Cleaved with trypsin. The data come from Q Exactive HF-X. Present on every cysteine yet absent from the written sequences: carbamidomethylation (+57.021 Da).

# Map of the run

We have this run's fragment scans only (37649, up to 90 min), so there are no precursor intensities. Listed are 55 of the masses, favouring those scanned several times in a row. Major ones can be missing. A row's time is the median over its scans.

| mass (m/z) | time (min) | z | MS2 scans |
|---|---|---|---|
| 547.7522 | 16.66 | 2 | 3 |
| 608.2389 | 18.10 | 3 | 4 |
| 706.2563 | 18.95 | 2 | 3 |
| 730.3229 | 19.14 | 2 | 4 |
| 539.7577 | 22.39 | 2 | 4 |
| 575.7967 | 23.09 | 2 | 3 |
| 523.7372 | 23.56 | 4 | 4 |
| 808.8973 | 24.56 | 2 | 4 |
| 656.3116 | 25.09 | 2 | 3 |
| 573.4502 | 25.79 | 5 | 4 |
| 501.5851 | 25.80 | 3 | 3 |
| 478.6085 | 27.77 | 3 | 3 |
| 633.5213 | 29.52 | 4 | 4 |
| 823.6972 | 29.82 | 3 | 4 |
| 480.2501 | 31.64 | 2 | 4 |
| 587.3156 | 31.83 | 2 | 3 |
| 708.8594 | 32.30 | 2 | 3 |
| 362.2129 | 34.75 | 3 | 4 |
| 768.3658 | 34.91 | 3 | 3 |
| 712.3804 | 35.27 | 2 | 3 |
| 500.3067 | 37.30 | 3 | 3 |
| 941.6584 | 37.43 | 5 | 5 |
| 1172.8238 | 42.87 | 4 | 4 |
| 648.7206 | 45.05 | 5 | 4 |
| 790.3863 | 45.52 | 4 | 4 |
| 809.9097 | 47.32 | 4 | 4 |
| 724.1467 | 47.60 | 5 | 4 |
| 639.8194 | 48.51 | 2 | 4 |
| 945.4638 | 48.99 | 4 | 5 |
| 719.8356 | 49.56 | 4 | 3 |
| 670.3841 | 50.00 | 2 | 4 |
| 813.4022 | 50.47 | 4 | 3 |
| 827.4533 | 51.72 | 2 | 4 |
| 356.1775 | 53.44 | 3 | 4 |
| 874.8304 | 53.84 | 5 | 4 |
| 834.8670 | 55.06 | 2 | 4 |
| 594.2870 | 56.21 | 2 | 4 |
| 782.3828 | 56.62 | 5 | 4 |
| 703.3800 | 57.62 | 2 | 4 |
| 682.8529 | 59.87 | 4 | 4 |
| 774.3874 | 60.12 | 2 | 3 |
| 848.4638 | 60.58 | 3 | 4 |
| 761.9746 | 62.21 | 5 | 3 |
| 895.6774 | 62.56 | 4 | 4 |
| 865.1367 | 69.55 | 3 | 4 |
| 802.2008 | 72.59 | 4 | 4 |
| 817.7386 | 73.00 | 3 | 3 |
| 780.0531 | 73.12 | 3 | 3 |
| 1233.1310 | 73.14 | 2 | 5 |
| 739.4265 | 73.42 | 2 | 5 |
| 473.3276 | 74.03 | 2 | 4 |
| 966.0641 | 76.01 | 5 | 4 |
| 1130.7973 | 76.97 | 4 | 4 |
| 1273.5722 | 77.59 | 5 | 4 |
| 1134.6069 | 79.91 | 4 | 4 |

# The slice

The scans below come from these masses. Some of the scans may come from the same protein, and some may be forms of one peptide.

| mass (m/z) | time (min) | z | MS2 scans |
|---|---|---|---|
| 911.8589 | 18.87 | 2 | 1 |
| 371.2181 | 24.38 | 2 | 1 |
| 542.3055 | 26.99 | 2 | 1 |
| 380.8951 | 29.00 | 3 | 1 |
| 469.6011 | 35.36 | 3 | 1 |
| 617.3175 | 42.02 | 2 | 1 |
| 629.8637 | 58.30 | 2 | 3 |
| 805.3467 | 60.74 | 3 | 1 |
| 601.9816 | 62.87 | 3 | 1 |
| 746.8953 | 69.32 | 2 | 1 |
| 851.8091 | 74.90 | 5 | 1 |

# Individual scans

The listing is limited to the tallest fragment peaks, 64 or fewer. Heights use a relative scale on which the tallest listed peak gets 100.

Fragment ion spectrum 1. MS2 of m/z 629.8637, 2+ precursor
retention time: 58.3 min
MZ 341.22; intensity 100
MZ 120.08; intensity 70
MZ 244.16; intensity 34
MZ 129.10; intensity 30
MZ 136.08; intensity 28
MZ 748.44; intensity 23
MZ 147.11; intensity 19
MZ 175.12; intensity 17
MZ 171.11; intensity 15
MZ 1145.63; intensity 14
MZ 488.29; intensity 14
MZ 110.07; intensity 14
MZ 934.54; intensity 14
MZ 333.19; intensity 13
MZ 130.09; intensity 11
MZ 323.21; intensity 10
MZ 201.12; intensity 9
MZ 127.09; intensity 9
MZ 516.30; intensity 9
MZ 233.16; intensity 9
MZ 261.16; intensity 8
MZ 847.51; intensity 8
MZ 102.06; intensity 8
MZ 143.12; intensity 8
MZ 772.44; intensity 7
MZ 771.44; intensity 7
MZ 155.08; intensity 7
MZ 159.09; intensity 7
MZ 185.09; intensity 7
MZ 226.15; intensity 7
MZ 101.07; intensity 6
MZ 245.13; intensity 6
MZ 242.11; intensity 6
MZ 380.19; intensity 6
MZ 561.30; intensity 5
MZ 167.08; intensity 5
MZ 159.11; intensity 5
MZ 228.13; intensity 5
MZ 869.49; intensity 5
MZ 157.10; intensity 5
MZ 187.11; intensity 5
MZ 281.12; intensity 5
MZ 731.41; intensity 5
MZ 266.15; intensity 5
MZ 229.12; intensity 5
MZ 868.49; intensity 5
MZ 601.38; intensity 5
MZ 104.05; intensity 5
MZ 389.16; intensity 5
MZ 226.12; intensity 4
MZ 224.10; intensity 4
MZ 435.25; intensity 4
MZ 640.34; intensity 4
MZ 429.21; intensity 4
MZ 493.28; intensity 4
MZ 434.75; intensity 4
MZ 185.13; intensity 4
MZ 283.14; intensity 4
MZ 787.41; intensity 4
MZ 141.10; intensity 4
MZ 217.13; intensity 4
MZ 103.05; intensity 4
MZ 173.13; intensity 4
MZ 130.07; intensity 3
Call: LGGLLFPASDLR
Assignment confidence: very likely
Also possible: -
Interpreted peaks: 175.12 y(1), 561.30 y(5), 516.30 y(9)²⁺, 1145.63 y(11), 171.11 b(2), 228.13 b(3), 341.22 b(4), 601.38 b(6), 640.34 y(6)-H2O, 787.41 y(7)-H2O, 323.21 b(4)-H2O, 143.12 a(2), 120.08 immonium F

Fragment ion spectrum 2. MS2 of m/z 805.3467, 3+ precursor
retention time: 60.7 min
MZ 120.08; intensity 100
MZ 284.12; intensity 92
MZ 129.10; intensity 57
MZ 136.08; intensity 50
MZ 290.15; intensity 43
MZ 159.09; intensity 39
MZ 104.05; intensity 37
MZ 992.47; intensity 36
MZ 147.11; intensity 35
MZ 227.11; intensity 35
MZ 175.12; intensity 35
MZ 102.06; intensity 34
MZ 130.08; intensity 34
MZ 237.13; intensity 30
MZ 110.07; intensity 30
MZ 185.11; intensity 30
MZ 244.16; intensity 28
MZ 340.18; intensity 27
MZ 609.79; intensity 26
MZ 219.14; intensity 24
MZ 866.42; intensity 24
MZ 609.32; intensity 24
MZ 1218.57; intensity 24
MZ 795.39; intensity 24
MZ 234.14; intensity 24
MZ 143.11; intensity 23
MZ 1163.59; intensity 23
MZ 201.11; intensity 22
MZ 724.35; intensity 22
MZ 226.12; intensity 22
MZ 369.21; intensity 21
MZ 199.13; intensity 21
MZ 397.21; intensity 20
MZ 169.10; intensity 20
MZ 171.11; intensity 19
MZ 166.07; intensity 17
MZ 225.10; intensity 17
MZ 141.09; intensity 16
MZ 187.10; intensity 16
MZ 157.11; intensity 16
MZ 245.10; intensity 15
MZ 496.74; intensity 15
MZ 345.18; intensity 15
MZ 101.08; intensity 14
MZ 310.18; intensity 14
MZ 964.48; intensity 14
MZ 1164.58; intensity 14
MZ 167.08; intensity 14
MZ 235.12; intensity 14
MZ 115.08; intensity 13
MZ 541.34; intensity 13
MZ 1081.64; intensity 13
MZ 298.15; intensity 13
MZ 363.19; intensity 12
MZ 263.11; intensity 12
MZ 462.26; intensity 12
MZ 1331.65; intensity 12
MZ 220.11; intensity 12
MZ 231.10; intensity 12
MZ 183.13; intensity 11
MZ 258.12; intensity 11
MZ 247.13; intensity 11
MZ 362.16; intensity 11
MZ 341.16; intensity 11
Call: IPGTCCDTCEEPECKDITAR via the M+2 peak
Assignment confidence: long shot
Also possible: -
Interpreted peaks: 175.12 y(1), 992.47 y(8), 496.74 y(8)²⁺, 1218.57 y(10), 609.79 y(10)²⁺, 369.21 b(4), 157.11 y(1)-H2O, 102.06 immonium E

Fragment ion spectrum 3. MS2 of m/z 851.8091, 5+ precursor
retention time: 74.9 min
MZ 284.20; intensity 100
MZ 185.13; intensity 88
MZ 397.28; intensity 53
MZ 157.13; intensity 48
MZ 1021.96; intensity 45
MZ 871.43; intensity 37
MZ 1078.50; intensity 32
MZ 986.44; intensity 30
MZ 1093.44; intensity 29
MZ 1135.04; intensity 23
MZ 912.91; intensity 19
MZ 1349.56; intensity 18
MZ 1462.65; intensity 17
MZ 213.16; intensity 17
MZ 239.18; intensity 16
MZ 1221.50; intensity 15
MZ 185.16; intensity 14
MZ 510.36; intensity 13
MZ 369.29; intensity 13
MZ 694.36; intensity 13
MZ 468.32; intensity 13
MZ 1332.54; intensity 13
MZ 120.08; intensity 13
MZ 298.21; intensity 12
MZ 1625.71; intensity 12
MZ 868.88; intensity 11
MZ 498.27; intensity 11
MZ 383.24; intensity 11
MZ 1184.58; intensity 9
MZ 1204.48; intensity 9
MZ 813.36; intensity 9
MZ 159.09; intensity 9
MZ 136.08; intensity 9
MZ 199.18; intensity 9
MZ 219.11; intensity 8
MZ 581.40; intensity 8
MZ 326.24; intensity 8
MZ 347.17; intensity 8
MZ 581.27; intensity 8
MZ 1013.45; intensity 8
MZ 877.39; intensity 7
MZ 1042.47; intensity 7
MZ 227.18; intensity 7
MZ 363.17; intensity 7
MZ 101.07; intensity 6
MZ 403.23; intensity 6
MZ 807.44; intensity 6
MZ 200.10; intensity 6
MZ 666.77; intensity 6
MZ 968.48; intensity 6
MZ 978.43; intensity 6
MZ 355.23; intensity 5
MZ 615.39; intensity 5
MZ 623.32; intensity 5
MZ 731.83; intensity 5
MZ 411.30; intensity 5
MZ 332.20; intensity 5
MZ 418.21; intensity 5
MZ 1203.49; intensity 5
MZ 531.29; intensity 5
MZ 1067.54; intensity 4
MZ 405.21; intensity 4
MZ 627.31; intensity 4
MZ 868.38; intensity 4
Call: unassigned

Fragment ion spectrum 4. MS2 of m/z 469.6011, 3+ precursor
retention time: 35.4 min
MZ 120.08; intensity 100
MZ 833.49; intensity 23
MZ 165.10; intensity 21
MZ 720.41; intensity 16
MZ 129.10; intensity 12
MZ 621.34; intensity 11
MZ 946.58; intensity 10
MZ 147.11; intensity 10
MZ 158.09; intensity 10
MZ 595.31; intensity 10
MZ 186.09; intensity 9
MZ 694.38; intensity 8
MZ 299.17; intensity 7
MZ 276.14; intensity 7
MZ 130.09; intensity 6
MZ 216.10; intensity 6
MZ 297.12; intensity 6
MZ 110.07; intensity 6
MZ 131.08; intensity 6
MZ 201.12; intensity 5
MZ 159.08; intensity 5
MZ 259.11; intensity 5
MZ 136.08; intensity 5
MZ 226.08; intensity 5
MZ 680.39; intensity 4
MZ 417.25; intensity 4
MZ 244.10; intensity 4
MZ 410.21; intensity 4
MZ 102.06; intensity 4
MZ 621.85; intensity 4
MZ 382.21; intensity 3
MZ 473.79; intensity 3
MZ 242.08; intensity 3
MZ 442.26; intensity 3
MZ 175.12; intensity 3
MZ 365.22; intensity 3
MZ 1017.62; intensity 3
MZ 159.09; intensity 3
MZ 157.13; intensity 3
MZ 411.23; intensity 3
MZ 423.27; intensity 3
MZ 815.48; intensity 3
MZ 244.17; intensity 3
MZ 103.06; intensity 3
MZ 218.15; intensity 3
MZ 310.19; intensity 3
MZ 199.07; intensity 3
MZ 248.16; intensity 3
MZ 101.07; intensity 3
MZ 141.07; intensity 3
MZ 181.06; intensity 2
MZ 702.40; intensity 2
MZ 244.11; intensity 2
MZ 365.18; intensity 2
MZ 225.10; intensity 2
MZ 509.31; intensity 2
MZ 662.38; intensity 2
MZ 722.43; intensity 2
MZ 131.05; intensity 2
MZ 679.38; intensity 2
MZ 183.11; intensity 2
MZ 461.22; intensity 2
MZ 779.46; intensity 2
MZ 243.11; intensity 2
Call: QGFGALITSGKTVK
Assignment confidence: likely
Also possible: -
Interpreted peaks: 147.11 y(1), 310.19 y(6)²⁺, 720.41 y(7), 833.49 y(8), 417.25 y(8)²⁺, 946.58 y(9), 473.79 y(9)²⁺, 1017.62 y(10), 509.31 y(10)²⁺, 186.09 b(2), 461.22 b(5), 130.09 y(1)-NH3, 702.40 y(7)-H2O, 815.48 y(8)-H2O, 621.85 b(13)-H2O²⁺, 101.07 a(1), 158.09 a(2), 120.08 immonium F

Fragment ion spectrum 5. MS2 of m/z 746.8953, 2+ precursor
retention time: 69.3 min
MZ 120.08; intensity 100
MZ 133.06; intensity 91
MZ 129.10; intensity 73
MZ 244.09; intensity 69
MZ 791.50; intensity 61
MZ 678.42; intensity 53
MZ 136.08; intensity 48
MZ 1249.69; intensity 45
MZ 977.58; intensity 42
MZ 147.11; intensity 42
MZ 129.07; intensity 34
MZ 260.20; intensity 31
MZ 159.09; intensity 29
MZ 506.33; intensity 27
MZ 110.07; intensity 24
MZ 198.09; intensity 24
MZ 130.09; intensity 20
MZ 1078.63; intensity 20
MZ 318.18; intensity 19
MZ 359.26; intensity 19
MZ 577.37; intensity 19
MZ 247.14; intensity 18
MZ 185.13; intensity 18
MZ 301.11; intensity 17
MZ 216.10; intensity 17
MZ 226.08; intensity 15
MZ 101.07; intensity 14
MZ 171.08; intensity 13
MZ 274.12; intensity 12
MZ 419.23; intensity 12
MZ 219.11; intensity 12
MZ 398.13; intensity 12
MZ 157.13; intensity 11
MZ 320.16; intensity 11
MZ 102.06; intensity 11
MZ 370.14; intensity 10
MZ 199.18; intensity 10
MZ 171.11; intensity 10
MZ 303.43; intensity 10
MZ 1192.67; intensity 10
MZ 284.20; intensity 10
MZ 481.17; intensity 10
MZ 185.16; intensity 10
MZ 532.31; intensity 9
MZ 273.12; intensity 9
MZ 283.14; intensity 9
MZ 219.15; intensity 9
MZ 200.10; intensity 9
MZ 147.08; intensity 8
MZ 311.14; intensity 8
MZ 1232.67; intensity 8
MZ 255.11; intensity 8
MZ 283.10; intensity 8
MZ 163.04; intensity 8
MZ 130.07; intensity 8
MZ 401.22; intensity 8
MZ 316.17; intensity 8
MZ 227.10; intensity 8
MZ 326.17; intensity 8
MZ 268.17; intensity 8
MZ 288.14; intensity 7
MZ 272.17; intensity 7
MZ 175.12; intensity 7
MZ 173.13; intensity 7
Call: S[Formyl]QGNTWLTAFVLK
Assignment confidence: likely
Also possible: [Formyl]-SQGNTWLTAFVLK (long shot)
Interpreted peaks for the leading candidate: 147.11 y(1), 260.20 y(2), 359.26 y(3), 506.33 y(4), 577.37 y(5), 678.42 y(6), 791.50 y(7), 977.58 y(8), 1078.63 y(9), 1192.67 y(10), 1249.69 y(11), 244.09 b(2), 301.11 b(3), 129.10 y(1)-H2O, 130.09 y(1)-NH3, 1232.67 y(11)-NH3, 226.08 b(2)-H2O, 283.10 b(3)-H2O, 398.13 b(4)-NH3, 216.10 a(2), 273.12 a(3), 219.11 AF internal, 219.15 FV-CO internal, 247.14 FV internal, 288.14 TW internal, 318.18 AFV internal, 320.16 TAF internal, 401.22 TWL internal, 419.23 TAFV internal, 101.07 immonium Q, 120.08 immonium F, 159.09 immonium W

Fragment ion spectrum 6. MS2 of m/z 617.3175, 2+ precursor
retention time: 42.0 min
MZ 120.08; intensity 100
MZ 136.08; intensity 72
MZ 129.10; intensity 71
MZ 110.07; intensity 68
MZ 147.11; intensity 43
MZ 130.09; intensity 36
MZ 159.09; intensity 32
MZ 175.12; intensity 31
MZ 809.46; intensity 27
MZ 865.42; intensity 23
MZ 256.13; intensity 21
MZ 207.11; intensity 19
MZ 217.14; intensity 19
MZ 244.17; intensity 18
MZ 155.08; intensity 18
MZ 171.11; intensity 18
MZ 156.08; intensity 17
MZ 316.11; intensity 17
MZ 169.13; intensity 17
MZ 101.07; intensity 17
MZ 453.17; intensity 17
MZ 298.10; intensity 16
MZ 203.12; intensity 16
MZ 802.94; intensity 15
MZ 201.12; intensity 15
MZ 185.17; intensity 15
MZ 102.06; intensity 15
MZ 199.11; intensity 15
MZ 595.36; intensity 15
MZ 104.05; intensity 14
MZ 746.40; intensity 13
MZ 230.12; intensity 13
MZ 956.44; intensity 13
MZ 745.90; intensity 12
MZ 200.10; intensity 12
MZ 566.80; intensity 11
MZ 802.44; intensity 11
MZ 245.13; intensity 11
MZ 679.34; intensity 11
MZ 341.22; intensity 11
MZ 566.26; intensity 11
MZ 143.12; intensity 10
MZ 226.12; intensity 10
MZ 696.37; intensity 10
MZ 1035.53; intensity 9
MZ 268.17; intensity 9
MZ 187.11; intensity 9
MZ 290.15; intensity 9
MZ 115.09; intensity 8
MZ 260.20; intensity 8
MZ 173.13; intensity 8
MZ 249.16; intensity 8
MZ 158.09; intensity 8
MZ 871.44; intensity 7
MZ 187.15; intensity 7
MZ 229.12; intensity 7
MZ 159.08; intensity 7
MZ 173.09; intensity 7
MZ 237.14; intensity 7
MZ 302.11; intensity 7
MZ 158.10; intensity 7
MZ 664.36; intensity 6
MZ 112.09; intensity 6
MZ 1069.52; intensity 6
Call: TPGIWLLHCH
Assignment confidence: near certain
Also possible: -
Interpreted peaks: 156.08 y(1), 316.11 y(2), 453.17 y(3), 566.26 y(4), 679.34 y(5), 865.42 y(6), 1035.53 y(8), 566.80 y(9)²⁺, 199.11 b(2), 256.13 b(3), 298.10 y(2)-H2O, 171.11 a(2), 268.17 PGI internal, 110.07 immonium H, 159.09 immonium W

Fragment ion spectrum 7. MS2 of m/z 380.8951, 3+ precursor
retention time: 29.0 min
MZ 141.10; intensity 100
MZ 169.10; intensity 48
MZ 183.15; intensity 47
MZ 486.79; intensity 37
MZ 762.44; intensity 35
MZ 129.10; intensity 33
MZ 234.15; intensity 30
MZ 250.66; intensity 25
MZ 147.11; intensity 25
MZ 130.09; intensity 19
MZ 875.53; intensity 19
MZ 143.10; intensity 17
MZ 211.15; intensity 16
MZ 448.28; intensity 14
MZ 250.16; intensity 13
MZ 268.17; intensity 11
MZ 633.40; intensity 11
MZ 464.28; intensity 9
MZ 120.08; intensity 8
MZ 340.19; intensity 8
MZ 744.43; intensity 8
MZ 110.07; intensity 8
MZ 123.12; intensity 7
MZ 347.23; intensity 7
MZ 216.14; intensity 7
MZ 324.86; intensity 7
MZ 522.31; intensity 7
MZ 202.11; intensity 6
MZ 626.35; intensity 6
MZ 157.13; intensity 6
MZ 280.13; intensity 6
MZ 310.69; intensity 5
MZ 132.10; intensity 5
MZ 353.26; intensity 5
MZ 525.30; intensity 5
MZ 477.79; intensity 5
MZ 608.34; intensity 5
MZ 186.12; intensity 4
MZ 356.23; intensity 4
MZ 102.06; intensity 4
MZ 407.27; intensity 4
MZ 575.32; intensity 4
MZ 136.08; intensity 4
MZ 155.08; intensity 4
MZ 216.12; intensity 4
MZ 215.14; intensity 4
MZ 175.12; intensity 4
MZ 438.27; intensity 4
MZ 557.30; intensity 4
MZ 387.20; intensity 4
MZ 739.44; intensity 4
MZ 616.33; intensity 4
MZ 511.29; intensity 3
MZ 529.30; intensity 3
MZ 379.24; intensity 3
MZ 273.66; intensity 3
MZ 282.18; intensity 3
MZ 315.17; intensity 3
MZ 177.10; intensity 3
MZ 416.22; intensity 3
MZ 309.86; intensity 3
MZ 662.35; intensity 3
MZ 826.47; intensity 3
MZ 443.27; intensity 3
Call: PAPLQTVSLSK
Assignment confidence: toss-up
Also possible: PAPQLTVSLSK (long shot)
Interpreted peaks for the leading candidate: 147.11 y(1), 234.15 y(2), 347.23 y(3), 762.44 y(7), 875.53 y(8), 438.27 y(8)²⁺, 486.79 y(9)²⁺, 324.86 y(9)³⁺, 522.31 y(10)²⁺, 169.10 b(2), 379.24 b(4), 608.34 b(6), 129.10 y(1)-H2O, 130.09 y(1)-NH3, 216.14 y(2)-H2O, 744.43 y(7)-H2O, 477.79 y(9)-H2O²⁺, 141.10 a(2), 183.15 PL-CO internal, 211.15 PL internal, 282.18 APL internal, 416.22 QTVS internal, 626.35 PLQTVS internal

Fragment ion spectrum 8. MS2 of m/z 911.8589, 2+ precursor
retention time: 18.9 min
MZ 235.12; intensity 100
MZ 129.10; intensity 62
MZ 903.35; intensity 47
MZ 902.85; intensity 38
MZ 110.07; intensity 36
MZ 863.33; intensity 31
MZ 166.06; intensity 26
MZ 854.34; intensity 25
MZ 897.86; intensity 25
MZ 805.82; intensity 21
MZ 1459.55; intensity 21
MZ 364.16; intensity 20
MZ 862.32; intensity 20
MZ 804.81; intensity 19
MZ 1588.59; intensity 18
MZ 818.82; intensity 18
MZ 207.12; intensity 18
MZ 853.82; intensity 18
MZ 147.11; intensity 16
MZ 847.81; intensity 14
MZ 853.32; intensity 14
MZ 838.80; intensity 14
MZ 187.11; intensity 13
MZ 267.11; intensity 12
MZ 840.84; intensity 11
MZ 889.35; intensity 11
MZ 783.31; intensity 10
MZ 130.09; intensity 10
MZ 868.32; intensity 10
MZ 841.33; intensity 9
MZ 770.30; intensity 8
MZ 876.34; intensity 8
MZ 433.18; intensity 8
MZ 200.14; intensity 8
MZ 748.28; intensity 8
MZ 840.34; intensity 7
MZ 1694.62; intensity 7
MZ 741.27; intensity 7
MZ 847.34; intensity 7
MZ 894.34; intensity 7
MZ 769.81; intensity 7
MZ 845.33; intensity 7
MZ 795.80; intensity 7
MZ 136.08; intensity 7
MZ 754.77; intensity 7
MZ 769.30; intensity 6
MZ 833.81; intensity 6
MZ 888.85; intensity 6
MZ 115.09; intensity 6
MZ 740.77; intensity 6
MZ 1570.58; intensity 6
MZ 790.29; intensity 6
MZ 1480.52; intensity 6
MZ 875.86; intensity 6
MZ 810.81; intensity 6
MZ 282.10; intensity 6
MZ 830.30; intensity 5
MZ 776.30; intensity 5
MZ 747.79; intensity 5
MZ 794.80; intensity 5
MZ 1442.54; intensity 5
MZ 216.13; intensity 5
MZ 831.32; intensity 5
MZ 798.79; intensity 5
Call: KQDSSDDEDEDDEAPK
Assignment confidence: long shot
Also possible: -
Interpreted peaks: 147.11 y(1), 1694.62 y(15), 847.81 y(15)²⁺, 776.30 b(7), 754.77 b(13)²⁺, 790.29 b(14)²⁺, 838.80 b(15)²⁺, 129.10 y(1)-H2O, 130.09 y(1)-NH3, 830.30 b(15)-NH3²⁺, 902.85 precursor-H2O²⁺, 903.35 precursor-NH3²⁺

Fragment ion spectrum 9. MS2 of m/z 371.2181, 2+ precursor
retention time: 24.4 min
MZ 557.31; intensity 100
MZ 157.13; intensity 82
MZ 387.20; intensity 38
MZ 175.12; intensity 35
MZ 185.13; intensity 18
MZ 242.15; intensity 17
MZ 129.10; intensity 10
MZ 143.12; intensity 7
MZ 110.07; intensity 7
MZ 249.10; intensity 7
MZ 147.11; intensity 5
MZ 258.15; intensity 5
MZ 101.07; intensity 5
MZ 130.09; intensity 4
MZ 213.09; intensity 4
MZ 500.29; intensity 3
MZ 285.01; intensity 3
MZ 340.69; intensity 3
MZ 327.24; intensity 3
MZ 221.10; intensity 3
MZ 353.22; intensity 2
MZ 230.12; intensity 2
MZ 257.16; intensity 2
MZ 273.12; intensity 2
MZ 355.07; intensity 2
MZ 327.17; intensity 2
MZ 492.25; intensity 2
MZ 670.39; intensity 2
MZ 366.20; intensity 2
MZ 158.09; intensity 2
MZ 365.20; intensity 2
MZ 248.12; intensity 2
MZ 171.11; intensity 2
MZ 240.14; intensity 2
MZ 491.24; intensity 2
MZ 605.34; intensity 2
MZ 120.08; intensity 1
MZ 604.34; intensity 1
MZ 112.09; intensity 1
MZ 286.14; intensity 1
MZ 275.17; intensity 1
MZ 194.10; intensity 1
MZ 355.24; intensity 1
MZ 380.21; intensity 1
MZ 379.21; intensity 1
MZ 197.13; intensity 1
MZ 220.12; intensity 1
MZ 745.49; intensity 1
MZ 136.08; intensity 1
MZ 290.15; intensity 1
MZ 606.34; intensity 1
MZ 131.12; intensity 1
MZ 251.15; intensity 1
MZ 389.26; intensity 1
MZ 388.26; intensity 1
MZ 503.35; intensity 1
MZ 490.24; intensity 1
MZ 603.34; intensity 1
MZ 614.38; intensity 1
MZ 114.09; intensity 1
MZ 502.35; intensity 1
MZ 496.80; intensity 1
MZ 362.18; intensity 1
Call: LAGIPDR
Assignment confidence: very likely
Also possible: ALGLDPR (long shot)
Interpreted peaks for the leading candidate: 175.12 y(1), 290.15 y(2), 387.20 y(3), 500.29 y(4), 557.31 y(5), 185.13 b(2), 242.15 b(3), 355.24 b(4), 158.09 y(1)-NH3, 273.12 y(2)-NH3, 157.13 a(2), 327.24 a(4), 143.12 GI-CO internal, 171.11 GI internal, 213.09 PD internal, 112.09 immonium R-NH3

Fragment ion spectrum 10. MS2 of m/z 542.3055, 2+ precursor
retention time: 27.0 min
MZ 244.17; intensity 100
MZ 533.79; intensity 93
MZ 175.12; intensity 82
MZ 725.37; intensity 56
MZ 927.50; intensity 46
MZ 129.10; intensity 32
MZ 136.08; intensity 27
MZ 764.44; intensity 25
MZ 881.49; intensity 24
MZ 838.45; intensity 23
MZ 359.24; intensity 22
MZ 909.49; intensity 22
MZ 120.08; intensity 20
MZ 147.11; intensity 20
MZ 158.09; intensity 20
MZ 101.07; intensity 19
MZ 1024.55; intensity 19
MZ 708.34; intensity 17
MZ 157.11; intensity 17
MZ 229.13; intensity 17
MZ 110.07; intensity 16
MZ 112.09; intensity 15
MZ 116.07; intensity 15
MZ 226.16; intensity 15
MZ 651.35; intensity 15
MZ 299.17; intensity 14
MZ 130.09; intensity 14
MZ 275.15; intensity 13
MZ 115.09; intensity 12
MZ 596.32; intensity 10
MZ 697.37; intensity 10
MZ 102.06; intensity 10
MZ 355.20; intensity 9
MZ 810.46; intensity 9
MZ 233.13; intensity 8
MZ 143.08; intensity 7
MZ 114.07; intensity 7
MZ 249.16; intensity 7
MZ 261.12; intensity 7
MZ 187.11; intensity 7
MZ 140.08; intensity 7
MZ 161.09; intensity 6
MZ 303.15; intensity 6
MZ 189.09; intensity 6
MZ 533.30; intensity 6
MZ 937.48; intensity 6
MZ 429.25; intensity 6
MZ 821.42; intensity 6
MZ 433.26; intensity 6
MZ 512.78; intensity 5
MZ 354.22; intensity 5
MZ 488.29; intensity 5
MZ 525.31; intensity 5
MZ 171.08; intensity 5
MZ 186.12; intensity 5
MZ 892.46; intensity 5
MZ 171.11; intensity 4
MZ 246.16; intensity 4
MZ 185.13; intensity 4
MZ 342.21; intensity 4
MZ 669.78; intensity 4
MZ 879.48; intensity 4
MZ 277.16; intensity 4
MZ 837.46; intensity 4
Call: RYIYEIAR
Assignment confidence: near certain
Also possible: -
Interpreted peaks: 175.12 y(1), 246.16 y(2), 359.24 y(3), 488.29 y(4), 651.35 y(5), 764.44 y(6), 927.50 y(7), 433.26 b(3), 596.32 b(4), 725.37 b(5), 838.45 b(6), 909.49 b(7), 157.11 y(1)-H2O, 158.09 y(1)-NH3, 229.13 y(2)-NH3, 342.21 y(3)-NH3, 303.15 b(2)-NH3, 708.34 b(5)-NH3, 821.42 b(6)-NH3, 892.46 b(7)-NH3, 697.37 a(5), 810.46 a(6), 881.49 a(7), 533.30 precursor-H2O²⁺, 533.79 precursor-NH3²⁺, 185.13 IA internal, 249.16 YI-CO internal, 277.16 YI internal, 102.06 immonium E, 112.09 immonium R-NH3, 136.08 immonium Y

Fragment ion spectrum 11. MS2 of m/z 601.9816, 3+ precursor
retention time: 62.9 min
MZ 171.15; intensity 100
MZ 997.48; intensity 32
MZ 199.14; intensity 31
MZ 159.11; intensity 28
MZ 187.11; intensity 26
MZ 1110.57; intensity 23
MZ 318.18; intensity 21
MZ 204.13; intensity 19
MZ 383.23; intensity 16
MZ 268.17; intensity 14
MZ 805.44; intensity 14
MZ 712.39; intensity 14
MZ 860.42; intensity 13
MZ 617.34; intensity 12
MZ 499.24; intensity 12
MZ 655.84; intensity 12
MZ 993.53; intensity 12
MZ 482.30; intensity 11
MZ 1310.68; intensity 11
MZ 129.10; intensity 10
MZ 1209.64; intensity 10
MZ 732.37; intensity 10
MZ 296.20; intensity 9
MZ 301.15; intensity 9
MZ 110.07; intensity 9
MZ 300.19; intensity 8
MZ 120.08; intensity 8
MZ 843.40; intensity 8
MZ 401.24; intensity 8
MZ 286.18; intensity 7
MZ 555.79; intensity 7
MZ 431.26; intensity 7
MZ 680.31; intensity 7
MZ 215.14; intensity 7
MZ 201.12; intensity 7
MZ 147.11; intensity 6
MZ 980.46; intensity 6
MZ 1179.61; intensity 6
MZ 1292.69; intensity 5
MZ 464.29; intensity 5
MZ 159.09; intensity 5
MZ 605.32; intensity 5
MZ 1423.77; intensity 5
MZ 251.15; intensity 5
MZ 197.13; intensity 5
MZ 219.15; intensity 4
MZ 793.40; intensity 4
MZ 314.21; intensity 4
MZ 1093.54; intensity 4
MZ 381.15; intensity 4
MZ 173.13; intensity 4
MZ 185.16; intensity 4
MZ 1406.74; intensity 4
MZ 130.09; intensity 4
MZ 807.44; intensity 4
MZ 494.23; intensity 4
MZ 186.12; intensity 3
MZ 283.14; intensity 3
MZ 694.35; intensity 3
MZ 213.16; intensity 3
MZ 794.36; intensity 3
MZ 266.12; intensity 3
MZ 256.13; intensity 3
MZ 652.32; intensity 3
Call: N[Deamidated]HQLTVTRGSQKDYR
Assignment confidence: toss-up
Also possible: -
Interpreted peaks: 1110.57 y(9), 555.79 y(9)²⁺, 1209.64 y(10), 605.32 y(10)²⁺, 1310.68 y(11), 655.84 y(11)²⁺, 1423.77 y(12), 712.39 y(12)²⁺, 381.15 b(3), 494.23 b(4), 694.35 b(6), 1093.54 y(9)-NH3, 1406.74 y(12)-NH3, 110.07 immonium H

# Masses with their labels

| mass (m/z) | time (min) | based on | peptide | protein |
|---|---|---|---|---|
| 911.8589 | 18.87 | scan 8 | KQDSSDDEDEDDEAPK (only a guess) | - |
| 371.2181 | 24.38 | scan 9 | LAGIPDR | - |
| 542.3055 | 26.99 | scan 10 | RYIYEIAR | - |
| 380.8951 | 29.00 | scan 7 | PAPLQTVSLSK (only a guess) | - |
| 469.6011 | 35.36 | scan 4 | QGFGALITSGKTVK (uncertain) | - |
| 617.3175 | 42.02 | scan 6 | TPGIWLLHCH | CP |
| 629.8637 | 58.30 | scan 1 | LGGLLFPASDLR | - |
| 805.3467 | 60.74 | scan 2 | IPGTCCDTCEEPECKDITAR via the M+2 peak (only a guess) | - |
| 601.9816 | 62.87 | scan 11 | N[Deamidated]HQLTVTRGSQKDYR (uncertain) | - |
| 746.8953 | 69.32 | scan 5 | S[Formyl]QGNTWLTAFVLK (site uncertain) | - |
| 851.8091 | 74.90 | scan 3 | unlabelled | - |